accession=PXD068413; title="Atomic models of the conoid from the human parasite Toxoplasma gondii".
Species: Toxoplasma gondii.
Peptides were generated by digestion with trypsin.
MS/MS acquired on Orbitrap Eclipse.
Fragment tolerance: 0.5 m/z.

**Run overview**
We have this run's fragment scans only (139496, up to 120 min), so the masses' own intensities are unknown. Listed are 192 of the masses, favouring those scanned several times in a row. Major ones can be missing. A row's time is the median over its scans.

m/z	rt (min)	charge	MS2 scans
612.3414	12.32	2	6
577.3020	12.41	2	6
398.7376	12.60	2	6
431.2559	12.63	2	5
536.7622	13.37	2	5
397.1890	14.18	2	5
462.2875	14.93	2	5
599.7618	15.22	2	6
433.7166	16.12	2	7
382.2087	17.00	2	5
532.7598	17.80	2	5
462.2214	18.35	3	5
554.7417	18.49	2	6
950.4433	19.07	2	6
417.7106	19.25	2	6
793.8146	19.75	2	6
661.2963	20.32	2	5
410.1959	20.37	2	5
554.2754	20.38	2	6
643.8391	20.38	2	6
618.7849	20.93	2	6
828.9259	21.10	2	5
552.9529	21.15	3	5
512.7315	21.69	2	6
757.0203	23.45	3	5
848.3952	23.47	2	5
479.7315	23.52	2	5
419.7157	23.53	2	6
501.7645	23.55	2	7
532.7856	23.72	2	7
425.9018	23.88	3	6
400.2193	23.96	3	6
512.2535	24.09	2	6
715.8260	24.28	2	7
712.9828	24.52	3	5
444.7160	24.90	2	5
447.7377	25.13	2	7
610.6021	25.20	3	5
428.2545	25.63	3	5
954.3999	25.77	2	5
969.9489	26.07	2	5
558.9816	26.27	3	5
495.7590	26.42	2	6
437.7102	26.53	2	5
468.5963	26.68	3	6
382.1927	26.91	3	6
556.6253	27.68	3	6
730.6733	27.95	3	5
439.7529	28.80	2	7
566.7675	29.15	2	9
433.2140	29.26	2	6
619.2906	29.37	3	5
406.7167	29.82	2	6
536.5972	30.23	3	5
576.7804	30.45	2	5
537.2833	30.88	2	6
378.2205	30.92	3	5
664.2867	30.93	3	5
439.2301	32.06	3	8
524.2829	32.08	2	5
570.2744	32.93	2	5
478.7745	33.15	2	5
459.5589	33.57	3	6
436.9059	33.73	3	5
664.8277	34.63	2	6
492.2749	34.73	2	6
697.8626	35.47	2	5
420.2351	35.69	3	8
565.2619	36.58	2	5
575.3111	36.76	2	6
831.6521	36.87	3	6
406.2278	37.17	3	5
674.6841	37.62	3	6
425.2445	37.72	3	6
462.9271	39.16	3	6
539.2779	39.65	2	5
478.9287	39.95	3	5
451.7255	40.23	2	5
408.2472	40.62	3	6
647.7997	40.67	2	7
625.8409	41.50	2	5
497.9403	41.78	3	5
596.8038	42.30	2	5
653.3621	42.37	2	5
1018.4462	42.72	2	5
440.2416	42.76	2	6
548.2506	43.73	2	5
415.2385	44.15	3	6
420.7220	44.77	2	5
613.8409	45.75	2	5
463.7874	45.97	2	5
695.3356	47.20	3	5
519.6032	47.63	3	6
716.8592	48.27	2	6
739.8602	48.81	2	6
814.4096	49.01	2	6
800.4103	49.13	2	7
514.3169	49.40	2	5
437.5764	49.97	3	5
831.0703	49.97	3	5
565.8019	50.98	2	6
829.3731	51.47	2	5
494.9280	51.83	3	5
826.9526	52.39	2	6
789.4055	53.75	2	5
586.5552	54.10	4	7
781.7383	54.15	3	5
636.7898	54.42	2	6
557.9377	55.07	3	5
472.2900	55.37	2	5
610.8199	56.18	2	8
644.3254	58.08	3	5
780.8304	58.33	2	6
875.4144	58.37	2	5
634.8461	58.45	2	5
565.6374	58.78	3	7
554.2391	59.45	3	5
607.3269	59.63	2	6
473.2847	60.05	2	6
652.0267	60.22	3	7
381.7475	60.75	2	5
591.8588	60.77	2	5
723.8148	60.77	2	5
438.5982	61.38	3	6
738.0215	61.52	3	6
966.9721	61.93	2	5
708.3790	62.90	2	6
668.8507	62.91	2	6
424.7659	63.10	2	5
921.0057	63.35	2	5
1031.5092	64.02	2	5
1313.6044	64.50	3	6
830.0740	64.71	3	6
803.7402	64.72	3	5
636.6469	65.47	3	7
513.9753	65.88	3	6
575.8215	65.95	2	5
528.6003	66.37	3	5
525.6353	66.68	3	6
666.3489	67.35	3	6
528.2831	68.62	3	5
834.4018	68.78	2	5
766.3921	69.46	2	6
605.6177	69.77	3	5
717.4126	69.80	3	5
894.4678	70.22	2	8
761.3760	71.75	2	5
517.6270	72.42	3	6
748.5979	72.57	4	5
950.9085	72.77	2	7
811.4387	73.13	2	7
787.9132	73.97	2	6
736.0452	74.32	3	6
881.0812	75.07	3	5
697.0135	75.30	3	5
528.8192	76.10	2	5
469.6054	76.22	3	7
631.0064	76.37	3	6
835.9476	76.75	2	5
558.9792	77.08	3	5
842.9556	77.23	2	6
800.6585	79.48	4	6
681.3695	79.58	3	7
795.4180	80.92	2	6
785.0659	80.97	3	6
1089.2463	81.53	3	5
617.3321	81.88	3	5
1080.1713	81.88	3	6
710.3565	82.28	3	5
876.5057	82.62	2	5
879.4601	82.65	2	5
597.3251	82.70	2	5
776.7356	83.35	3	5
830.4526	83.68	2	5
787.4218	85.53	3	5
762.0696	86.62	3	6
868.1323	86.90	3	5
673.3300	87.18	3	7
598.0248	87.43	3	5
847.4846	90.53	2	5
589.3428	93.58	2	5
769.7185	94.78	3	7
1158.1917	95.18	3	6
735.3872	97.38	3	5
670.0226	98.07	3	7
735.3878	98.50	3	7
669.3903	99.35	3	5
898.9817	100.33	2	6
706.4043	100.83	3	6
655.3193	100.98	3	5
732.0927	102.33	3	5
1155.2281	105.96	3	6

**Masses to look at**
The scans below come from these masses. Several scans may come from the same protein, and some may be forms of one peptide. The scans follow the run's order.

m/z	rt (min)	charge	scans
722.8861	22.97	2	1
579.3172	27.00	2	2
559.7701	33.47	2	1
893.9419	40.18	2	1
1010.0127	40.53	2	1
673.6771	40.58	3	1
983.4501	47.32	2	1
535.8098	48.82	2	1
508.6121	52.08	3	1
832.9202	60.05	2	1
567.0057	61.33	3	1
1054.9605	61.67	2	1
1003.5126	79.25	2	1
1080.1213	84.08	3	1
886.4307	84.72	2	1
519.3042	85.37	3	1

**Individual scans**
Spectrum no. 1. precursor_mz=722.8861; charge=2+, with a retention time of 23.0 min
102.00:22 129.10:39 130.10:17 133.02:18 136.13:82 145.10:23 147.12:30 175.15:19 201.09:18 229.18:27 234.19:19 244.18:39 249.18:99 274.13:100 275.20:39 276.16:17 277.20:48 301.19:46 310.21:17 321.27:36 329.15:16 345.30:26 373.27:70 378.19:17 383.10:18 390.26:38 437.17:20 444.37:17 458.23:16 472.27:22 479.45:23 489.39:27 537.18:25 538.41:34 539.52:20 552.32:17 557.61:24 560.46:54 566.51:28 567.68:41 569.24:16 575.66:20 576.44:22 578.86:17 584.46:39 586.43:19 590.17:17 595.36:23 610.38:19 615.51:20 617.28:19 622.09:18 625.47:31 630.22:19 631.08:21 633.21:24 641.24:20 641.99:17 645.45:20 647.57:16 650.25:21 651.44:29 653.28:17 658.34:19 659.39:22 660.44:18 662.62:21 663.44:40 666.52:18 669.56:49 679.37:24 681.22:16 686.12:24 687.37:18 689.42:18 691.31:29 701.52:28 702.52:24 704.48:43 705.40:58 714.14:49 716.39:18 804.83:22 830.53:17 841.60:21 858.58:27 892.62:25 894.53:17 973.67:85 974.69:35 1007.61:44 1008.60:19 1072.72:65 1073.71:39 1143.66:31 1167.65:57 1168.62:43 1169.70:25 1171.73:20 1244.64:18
Interpretation: SGEVVDQAVAVDKK
Estimated confidence: 0.99
From: serine--tRNA ligase (TGME49_251690, A0A125YTP8)
Marked peaks: 129.10 y1-H2O, 145.10 b2, 147.12 y1, 274.13 b3, 345.30 a4, 373.27 b4, 390.26 y3, 444.37 a5, 472.27 b5, 489.39 y4, 560.46 y5, 569.24 b6-H2O, 586.43 y11++, 659.39 y6, 714.14 prec-H2O++, 841.60 y8-NH3, 858.58 y8, 973.67 y9, 974.69 y9 isotope, 1072.72 y10, 1073.71 y10 isotope, 1171.73 y11

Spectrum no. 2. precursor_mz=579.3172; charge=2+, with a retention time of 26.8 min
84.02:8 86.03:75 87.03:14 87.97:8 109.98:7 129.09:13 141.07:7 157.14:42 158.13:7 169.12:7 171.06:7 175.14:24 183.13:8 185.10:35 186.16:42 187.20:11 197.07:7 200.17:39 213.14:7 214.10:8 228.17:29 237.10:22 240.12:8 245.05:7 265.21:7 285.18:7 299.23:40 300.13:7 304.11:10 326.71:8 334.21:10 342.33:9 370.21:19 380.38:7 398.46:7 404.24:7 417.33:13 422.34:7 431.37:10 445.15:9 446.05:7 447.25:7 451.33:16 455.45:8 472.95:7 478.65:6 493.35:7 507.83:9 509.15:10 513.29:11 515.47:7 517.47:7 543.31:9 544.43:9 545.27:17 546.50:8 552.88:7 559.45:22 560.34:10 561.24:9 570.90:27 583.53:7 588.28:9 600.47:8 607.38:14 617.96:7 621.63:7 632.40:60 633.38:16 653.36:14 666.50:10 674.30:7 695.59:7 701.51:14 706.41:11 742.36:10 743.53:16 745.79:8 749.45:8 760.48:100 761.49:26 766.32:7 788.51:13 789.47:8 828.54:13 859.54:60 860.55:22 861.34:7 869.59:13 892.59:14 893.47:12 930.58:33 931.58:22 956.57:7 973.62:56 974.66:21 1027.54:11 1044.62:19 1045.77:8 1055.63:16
Interpretation: IANVQSQLER
Estimated confidence: 0.99
From: ATP-dependent RNA helicase (TGME49_312990, A0A125YGG5)
Marked peaks: 157.14 a2, 175.14 y1, 185.10 b2, 299.23 b3, 304.11 y2, 370.21 a4, 380.38 b4-H2O, 417.33 y3, 545.27 y4, 632.40 y5, 633.38 y5 isotope, 760.48 y6, 761.49 y6 isotope, 859.54 y7, 860.55 y7 isotope, 956.57 y8-NH3, 973.62 y8, 974.66 y8 isotope, 1027.54 y9-NH3, 1044.62 y9, 1045.77 y9 isotope

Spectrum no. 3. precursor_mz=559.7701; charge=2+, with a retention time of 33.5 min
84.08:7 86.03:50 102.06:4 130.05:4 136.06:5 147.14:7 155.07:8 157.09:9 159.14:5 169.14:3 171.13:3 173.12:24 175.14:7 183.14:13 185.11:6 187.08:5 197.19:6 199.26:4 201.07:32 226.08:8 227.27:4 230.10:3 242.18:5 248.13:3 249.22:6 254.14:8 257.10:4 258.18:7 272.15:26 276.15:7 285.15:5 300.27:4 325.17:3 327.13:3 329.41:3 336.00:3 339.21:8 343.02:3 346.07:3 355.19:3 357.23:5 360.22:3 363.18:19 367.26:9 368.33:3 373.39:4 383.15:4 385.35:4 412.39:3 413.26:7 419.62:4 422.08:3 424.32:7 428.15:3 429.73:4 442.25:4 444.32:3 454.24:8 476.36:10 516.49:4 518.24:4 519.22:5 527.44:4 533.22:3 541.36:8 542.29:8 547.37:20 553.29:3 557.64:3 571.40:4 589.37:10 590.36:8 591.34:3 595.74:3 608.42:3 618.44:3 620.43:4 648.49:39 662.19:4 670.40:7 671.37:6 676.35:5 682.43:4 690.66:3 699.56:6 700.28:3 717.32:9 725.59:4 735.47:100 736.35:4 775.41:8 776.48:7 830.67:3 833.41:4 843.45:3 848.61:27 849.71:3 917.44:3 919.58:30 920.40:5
Interpretation: not identified

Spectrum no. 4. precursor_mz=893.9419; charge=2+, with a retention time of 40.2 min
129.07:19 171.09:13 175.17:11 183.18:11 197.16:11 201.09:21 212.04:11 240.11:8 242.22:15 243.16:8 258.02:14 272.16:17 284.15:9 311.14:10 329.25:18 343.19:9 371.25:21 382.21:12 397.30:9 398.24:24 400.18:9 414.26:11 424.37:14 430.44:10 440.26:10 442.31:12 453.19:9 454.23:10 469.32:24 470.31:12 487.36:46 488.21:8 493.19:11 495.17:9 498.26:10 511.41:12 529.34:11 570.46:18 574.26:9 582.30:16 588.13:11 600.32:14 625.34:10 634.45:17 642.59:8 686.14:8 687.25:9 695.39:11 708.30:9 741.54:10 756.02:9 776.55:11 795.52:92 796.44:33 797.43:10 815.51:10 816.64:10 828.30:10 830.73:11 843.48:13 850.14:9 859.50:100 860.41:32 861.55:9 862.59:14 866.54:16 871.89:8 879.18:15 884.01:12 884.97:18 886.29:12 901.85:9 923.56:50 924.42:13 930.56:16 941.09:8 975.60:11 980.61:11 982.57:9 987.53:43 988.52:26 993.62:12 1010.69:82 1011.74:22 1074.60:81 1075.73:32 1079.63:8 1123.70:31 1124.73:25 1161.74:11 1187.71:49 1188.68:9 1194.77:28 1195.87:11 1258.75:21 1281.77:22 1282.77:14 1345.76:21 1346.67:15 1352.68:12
Interpretation: LGAEASALSGAPGAM[Oxidation]PTNR
Estimated confidence: 0.99
From: Myb family DNA-binding domain-containing protein (TGME49_275480, S8GDA5)
Marked peaks: 171.09 b2, 175.17 y1, 242.22 b3, 343.19 a4, 371.25 b4, 414.26 a5, 424.37 b5-H2O, 442.31 b5, 469.32 y4-H2O, 487.36 y4, 488.21 y4 isotope, 511.41 b6-H2O, 529.34 b6, 582.30 b7-H2O, 600.32 b7, 634.45 y5, 695.39 b8-H2O, 859.50 y8, 860.41 y8 isotope, 884.97 prec-H2O++, 930.56 y9, 987.53 y10, 988.52 y10 isotope, 1074.60 y11, 1075.73 y11 isotope, 1187.71 y12, 1188.68 y12 isotope, 1258.75 y13, 1345.76 y14, 1346.67 y14 isotope

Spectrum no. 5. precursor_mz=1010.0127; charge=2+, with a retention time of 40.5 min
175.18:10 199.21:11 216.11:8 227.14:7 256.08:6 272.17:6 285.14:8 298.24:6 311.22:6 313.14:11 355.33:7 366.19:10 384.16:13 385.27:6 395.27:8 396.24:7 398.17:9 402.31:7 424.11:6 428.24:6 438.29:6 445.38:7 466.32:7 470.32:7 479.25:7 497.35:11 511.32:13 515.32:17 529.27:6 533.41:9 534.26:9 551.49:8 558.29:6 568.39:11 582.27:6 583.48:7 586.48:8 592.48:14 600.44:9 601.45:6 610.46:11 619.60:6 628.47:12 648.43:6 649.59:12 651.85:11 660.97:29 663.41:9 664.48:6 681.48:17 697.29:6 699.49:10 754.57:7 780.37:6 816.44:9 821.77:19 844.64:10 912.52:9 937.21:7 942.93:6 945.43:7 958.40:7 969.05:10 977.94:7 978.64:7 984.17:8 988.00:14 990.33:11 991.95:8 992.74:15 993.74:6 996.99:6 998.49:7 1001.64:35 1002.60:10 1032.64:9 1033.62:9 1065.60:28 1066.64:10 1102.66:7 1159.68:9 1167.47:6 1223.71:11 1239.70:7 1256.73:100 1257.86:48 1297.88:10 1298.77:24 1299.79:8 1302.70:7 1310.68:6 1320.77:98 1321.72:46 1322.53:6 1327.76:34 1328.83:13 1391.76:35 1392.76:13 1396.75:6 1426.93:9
Interpretation: LLASGSVAPGTPM[Oxidation]TGATSSAAR
Estimated confidence: 0.99
From: Myb family DNA-binding domain-containing protein (TGME49_275480, S8GDA5)
Marked peaks: 175.18 y1, 199.21 a2, 227.14 b2, 298.24 b3, 511.32 b6-H2O, 529.27 b6, 533.41 y11++, 592.48 y6, 600.44 a7, 610.46 b7-H2O, 628.47 b7, 660.97 y14++, 663.41 y7, 681.48 b8-H2O, 699.49 b8, 1065.60 y11, 1066.64 y11 isotope, 1223.71 y13, 1299.79 b14, 1302.70 y14-H2O, 1320.77 y14, 1321.72 y14 isotope, 1391.76 y15, 1392.76 y15 isotope

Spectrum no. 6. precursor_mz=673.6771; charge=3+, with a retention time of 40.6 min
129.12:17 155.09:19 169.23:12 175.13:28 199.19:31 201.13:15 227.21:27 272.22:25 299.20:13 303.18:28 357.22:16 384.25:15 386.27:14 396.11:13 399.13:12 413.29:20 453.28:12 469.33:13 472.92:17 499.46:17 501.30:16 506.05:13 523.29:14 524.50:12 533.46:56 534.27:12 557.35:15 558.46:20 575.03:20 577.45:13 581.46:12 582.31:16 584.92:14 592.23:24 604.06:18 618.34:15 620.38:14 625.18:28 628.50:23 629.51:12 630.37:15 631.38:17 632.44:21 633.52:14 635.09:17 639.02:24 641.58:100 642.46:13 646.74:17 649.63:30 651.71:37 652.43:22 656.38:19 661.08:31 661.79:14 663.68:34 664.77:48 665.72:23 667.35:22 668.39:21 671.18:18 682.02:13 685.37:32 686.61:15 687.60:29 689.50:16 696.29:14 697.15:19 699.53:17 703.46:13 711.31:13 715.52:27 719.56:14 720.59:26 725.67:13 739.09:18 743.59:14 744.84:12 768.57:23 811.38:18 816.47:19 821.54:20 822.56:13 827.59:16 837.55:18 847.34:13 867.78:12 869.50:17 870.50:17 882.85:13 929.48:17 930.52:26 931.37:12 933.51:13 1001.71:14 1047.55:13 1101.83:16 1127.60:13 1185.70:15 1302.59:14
Same neutral mass as scan 5, at another charge and at about the same time. The peaks in common include that scan's b2, b7, b8, y1, y6, y7, y11++ and y14++.
Interpretation: LLASGSVAPGTPM[Oxidation]TGATSSAAR
Estimated confidence: 0.90
From: Myb family DNA-binding domain-containing protein (TGME49_275480, S8GDA5)
Marked peaks: 175.13 y1, 199.19 a2, 227.21 b2, 386.27 y4-H2O, 533.46 y11++, 592.23 y6, 628.50 b7, 629.51 b7 isotope, 641.58 b14-H2O++, 661.08 y14++, 663.68 y7, 699.53 b8, 720.59 y8, 821.54 y9, 822.56 y9 isotope

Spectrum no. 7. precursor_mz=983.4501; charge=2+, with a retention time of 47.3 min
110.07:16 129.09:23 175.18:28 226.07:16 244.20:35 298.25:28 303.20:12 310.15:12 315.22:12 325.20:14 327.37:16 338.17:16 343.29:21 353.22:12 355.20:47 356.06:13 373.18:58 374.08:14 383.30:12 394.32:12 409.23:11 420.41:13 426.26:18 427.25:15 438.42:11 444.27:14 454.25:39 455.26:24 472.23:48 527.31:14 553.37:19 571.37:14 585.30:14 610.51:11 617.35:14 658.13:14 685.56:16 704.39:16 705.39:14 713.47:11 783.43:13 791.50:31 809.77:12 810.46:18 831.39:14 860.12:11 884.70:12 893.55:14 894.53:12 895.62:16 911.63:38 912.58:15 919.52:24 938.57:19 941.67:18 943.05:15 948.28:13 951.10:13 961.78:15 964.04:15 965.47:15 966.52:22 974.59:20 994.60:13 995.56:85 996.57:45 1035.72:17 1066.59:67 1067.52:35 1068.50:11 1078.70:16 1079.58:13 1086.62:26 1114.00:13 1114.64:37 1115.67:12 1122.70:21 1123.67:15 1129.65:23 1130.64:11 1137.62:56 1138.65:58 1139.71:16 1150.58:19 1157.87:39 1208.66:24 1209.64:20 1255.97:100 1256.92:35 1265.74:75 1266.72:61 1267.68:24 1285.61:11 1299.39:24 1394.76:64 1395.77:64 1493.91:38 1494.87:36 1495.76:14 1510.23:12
Interpretation: unknown

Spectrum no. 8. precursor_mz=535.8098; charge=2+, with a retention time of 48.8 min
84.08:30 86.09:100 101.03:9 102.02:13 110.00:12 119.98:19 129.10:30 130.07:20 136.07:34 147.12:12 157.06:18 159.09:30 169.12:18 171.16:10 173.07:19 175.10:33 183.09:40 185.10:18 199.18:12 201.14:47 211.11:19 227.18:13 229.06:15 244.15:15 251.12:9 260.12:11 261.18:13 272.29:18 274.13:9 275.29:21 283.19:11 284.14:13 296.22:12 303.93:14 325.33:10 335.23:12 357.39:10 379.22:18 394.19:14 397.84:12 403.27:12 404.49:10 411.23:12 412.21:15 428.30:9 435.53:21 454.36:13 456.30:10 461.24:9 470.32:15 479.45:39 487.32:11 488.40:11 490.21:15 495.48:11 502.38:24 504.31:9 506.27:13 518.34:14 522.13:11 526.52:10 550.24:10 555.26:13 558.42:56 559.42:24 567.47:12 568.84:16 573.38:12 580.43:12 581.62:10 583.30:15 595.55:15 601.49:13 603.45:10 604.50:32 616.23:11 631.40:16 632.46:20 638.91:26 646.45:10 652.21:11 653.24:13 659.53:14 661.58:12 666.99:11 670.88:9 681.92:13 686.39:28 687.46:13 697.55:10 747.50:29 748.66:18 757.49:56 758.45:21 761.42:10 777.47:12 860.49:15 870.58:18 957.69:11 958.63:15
Interpretation: LSLAQFHVR
Estimated confidence: 0.99
From: Myb family DNA-binding domain-containing protein (TGME49_275480, S8GDA5)
Marked peaks: 110.00 imm(H), 173.07 a2, 175.10 y1, 183.09 b2-H2O, 201.14 b2, 274.13 y2, 296.22 b3-H2O, 394.19 y3-NH3, 411.23 y3, 479.45 y8++, 558.42 y4, 559.42 y4 isotope, 686.39 y5, 687.46 y5 isotope, 757.49 y6, 758.45 y6 isotope, 870.58 y7, 957.69 y8

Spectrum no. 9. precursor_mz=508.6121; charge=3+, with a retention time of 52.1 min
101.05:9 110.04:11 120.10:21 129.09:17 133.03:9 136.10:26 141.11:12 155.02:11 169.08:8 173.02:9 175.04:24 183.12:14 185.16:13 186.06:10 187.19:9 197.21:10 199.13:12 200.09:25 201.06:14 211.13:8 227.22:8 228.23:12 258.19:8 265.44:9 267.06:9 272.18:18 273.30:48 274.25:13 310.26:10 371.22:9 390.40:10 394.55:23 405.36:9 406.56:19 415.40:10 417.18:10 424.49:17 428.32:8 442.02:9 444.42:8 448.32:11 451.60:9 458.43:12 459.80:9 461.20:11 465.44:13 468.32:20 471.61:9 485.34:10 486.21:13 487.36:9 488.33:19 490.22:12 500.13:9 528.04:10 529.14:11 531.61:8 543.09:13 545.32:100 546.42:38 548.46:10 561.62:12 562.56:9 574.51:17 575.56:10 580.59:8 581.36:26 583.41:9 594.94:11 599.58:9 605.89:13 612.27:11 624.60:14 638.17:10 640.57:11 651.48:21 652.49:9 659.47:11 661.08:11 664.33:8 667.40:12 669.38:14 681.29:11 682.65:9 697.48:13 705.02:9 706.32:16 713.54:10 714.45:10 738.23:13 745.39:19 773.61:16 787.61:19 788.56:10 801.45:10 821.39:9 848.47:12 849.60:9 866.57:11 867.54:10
Interpretation: KFVLYQSLPGSER
Estimated confidence: 0.99
From: Myb family DNA-binding domain-containing protein (TGME49_275480, S8GDA5)
Marked peaks: 120.10 imm(F), 136.10 imm(Y), 175.04 y1, 258.19 b2-H2O, 273.30 y5++, 390.40 b6++, 488.33 b4, 545.32 y5, 546.42 y5 isotope, 651.48 b5, 652.49 b5 isotope, 745.39 y7, 866.57 b7

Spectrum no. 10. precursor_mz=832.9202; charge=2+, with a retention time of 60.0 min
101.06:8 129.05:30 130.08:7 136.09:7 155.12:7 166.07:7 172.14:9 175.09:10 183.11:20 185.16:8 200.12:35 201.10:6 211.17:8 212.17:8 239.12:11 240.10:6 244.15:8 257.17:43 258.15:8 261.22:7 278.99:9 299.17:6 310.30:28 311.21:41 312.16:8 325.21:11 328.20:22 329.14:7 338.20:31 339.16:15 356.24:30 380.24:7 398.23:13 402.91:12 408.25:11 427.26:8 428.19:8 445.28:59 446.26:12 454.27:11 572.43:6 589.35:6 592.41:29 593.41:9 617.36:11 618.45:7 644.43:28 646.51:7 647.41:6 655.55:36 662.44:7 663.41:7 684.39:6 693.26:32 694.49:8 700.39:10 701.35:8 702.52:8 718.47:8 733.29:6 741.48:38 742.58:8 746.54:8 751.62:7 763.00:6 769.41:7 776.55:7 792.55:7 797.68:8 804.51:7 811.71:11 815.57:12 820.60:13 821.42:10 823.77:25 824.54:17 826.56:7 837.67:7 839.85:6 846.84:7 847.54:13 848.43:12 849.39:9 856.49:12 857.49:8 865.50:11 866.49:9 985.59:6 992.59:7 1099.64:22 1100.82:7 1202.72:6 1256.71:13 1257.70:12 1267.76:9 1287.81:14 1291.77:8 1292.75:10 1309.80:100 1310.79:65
Interpretation: QAGVPLNEYTFPSNK
Estimated confidence: 0.99
From: ATP-dependent RNA helicase (TGME49_312990, A0A125YGG5)
Marked peaks: 101.06 a1, 129.05 y1-H2O, 136.09 imm(Y), 172.14 a2, 183.11 b2-NH3, 200.12 b2, 239.12 b3-H2O, 244.15 y2-NH3, 257.17 b3, 261.22 y2, 328.20 a4, 338.20 b4-H2O, 356.24 b4, 427.26 y4-H2O, 445.28 y4, 446.26 y4 isotope, 592.41 y5, 593.41 y5 isotope, 655.55 y11++, 662.44 b7-H2O, 663.41 b7-NH3, 693.26 y6, 792.55 b8-NH3, 823.77 prec-H2O++, 856.49 y7, 857.49 y7 isotope, 985.59 y8, 1099.64 y9, 1100.82 y9 isotope, 1202.72 b11-H2O, 1309.80 y11, 1310.79 y11 isotope

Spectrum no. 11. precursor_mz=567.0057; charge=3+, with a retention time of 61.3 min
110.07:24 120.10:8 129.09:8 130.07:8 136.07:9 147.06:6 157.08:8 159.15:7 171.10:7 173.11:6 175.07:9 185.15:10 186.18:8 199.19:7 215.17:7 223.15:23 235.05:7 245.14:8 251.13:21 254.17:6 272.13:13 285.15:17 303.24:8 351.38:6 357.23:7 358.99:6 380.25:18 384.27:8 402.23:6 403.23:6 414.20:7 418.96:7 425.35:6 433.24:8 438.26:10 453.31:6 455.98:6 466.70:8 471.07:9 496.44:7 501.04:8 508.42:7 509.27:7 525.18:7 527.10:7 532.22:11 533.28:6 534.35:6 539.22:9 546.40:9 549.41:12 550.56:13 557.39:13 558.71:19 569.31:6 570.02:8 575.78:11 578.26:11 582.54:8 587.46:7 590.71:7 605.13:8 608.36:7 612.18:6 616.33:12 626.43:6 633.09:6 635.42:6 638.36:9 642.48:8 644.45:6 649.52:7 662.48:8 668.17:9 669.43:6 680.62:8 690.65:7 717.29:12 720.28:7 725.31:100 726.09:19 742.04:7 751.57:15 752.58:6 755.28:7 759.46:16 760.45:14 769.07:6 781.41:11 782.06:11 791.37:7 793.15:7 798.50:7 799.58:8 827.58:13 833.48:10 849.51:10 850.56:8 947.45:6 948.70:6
Interpretation: HLPRPLLLPESALSR
Estimated confidence: 0.99
From: Myb family DNA-binding domain-containing protein (TGME49_275480, S8GDA5)
Marked peaks: 110.07 imm(H), 175.07 y1, 223.15 a2, 245.14 y2-NH3, 251.13 b2, 380.25 y7++, 471.07 b8++, 662.48 y6, 725.31 y13++, 759.46 y7, 781.41 y14++, 827.58 b7

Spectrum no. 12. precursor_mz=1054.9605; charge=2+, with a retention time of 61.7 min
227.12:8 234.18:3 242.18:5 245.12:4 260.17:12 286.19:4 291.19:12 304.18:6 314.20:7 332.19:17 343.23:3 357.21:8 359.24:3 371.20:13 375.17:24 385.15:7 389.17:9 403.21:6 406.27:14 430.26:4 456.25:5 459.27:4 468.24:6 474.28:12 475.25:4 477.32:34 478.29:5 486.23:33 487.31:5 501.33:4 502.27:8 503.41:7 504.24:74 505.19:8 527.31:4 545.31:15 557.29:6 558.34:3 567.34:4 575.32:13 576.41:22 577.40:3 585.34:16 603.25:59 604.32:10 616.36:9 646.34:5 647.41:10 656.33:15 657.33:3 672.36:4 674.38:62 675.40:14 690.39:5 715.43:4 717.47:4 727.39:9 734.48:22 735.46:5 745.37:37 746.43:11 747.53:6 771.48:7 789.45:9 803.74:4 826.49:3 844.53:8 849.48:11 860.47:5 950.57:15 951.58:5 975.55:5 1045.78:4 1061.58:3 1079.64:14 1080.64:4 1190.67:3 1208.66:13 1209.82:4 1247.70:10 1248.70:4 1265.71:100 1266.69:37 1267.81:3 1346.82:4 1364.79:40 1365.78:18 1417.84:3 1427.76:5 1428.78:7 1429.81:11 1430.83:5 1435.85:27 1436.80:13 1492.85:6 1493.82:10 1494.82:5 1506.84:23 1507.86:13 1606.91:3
Interpretation: unknown

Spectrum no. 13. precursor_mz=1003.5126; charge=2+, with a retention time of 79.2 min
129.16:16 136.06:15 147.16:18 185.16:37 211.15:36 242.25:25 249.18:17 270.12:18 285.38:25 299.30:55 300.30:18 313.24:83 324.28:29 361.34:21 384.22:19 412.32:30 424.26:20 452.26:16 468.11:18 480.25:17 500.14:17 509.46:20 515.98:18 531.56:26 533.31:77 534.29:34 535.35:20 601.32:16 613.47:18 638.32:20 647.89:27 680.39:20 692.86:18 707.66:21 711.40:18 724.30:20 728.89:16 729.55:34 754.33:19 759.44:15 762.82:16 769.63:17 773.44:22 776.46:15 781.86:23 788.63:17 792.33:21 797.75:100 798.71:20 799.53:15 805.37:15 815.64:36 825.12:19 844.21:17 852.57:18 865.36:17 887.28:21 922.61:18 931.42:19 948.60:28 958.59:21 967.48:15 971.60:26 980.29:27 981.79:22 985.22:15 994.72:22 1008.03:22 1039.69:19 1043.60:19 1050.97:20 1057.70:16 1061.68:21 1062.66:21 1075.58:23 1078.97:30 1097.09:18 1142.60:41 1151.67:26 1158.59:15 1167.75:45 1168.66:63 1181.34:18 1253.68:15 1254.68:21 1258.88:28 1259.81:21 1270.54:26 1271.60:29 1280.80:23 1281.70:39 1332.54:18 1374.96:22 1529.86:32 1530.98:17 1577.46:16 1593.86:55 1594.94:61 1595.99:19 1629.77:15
Interpretation: no confident match

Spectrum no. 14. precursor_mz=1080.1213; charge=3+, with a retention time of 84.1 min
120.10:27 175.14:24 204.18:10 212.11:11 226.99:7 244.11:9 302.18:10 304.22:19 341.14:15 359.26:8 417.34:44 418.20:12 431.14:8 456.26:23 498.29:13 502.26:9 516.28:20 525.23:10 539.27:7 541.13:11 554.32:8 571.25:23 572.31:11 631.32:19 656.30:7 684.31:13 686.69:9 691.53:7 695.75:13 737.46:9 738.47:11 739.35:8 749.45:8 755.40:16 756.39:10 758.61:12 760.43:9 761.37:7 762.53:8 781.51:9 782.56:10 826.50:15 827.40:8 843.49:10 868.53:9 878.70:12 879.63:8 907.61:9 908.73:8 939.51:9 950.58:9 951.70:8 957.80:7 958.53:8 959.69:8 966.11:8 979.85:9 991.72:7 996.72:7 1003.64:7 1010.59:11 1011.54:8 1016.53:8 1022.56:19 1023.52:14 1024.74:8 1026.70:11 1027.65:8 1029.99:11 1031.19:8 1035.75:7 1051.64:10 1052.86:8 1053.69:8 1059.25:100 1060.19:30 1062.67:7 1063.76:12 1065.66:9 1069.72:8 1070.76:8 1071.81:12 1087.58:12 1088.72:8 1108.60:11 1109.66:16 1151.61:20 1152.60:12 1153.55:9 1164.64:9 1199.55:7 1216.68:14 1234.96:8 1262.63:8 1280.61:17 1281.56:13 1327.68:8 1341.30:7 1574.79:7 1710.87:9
Interpretation: ALPNEDDLAAAEDGFADDQEEDM[Oxidation]EDVLER
Estimated confidence: 0.99
From: Myb family DNA-binding domain-containing protein (TGME49_275480, S8GDA5)
Marked peaks: 120.10 imm(F), 175.14 y1, 304.22 y2, 417.34 y3, 418.20 y3 isotope, 516.28 y4, 525.23 b5, 631.32 y5, 737.46 b7-H2O, 755.40 b7, 760.43 y6, 762.53 y12++, 868.53 b8, 939.51 b9, 957.80 y16++, 979.85 b19++, 1010.59 b10, 1011.54 b10 isotope, 1022.56 y8, 1023.52 y8 isotope, 1151.61 y9, 1152.60 y9 isotope, 1262.63 y10-H2O, 1280.61 y10, 1281.56 y10 isotope

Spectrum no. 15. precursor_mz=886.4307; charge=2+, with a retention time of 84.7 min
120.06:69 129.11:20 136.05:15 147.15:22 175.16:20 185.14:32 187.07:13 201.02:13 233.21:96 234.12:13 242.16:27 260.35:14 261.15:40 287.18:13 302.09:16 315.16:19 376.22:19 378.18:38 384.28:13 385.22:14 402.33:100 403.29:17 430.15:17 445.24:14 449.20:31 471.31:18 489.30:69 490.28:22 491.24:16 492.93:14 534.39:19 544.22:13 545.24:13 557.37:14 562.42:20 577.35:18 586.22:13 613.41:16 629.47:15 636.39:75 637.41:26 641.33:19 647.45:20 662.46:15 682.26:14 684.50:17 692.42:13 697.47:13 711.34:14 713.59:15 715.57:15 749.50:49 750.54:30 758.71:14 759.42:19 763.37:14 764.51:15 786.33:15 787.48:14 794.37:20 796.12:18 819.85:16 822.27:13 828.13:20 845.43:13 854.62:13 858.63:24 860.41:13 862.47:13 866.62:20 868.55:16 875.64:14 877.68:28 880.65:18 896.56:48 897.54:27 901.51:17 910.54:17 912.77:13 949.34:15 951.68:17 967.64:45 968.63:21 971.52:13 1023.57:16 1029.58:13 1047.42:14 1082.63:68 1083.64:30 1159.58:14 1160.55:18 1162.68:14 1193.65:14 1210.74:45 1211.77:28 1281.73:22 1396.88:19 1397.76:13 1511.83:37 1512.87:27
Interpretation: IFDDAQDAFIFSPSAK
Estimated confidence: 0.99
From: Myb family DNA-binding domain-containing protein (TGME49_275480, S8GDA5)
Marked peaks: 120.06 imm(F), 147.15 y1, 233.21 a2, 261.15 b2, 376.22 b3, 384.28 y4-H2O, 402.33 y4, 403.29 y4 isotope, 449.20 y8++, 471.31 y5-H2O, 489.30 y5, 490.28 y5 isotope, 491.24 b4, 534.39 a5, 544.22 b5-H2O, 562.42 b5, 636.39 y6, 637.41 y6 isotope, 662.46 a6, 749.50 y7, 750.54 y7 isotope, 877.68 prec-H2O++, 896.56 y8, 897.54 y8 isotope, 967.64 y9, 968.63 y9 isotope, 1023.57 b9, 1082.63 y10, 1083.64 y10 isotope, 1193.65 y11-NH3, 1210.74 y11, 1211.77 y11 isotope, 1281.73 y12, 1396.88 y13, 1397.76 y13 isotope, 1511.83 y14, 1512.87 y14 isotope

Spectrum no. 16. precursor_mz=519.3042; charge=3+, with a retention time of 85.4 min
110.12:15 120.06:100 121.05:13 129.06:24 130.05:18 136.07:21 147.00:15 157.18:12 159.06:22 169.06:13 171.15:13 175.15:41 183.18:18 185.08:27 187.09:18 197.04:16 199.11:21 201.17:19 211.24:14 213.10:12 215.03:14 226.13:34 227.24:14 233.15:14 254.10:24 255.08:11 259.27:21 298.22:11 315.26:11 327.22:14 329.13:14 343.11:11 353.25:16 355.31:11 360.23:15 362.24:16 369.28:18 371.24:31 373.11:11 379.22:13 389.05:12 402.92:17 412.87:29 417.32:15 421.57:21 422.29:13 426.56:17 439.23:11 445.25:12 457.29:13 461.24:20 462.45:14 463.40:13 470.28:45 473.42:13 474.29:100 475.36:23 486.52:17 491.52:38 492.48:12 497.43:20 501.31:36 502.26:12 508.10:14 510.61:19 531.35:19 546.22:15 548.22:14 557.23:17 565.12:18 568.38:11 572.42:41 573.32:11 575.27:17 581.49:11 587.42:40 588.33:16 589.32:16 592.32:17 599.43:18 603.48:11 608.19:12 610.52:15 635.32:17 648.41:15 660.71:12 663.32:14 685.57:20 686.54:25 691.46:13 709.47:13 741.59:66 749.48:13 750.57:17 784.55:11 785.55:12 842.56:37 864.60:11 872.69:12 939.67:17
Interpretation: FLPQTLGLVIGGANR
Estimated confidence: 0.99
From: ATP-dependent RNA helicase (TGME49_312990, A0A125YGG5)
Marked peaks: 120.06 imm(F), 157.18 y1-H2O, 175.15 y1, 360.23 y3, 417.32 y4, 457.29 y5-NH3, 474.29 y5, 475.36 y5 isotope, 587.42 y6 or b5, 648.41 y13++, 686.54 y7, 691.46 b14++

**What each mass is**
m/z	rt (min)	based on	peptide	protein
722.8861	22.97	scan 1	SGEVVDQAVAVDKK	serine--tRNA ligase (A0A125YTP8)
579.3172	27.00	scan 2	IANVQSQLER	ATP-dependent RNA helicase (A0A125YGG5)
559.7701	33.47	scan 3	no label	-
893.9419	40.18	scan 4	LGAEASALSGAPGAM[Oxidation]PTNR	Myb family DNA-binding domain-containing protein (S8GDA5)
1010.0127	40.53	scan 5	LLASGSVAPGTPM[Oxidation]TGATSSAAR	Myb family DNA-binding domain-containing protein (S8GDA5)
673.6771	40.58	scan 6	LLASGSVAPGTPM[Oxidation]TGATSSAAR	Myb family DNA-binding domain-containing protein (S8GDA5)
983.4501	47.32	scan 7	no label	-
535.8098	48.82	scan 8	LSLAQFHVR	Myb family DNA-binding domain-containing protein (S8GDA5)
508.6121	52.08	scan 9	KFVLYQSLPGSER	Myb family DNA-binding domain-containing protein (S8GDA5)
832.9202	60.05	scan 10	QAGVPLNEYTFPSNK	ATP-dependent RNA helicase (A0A125YGG5)
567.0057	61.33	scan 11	HLPRPLLLPESALSR	Myb family DNA-binding domain-containing protein (S8GDA5)
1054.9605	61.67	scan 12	no label	-
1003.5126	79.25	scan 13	no label	-
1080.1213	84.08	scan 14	ALPNEDDLAAAEDGFADDQEEDM[Oxidation]EDVLER	Myb family DNA-binding domain-containing protein (S8GDA5)
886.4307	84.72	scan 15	IFDDAQDAFIFSPSAK	Myb family DNA-binding domain-containing protein (S8GDA5)
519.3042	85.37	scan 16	FLPQTLGLVIGGANR	ATP-dependent RNA helicase (A0A125YGG5)

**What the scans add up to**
- Scans 2, 10 and 16: 3 peptides of ATP-dependent RNA helicase (TGME49_312990, A0A125YGG5). These scans cover residues 183-197 and 446-470 of its 569 residues.
- Scans 4, 5, 6, 8, 9, 11, 14 and 15: 7 peptides of Myb family DNA-binding domain-containing protein (TGME49_275480, S8GDA5). These scans cover residues 339-379, 492-500, 516-544, 567-581 and 714-742 of its 888 residues.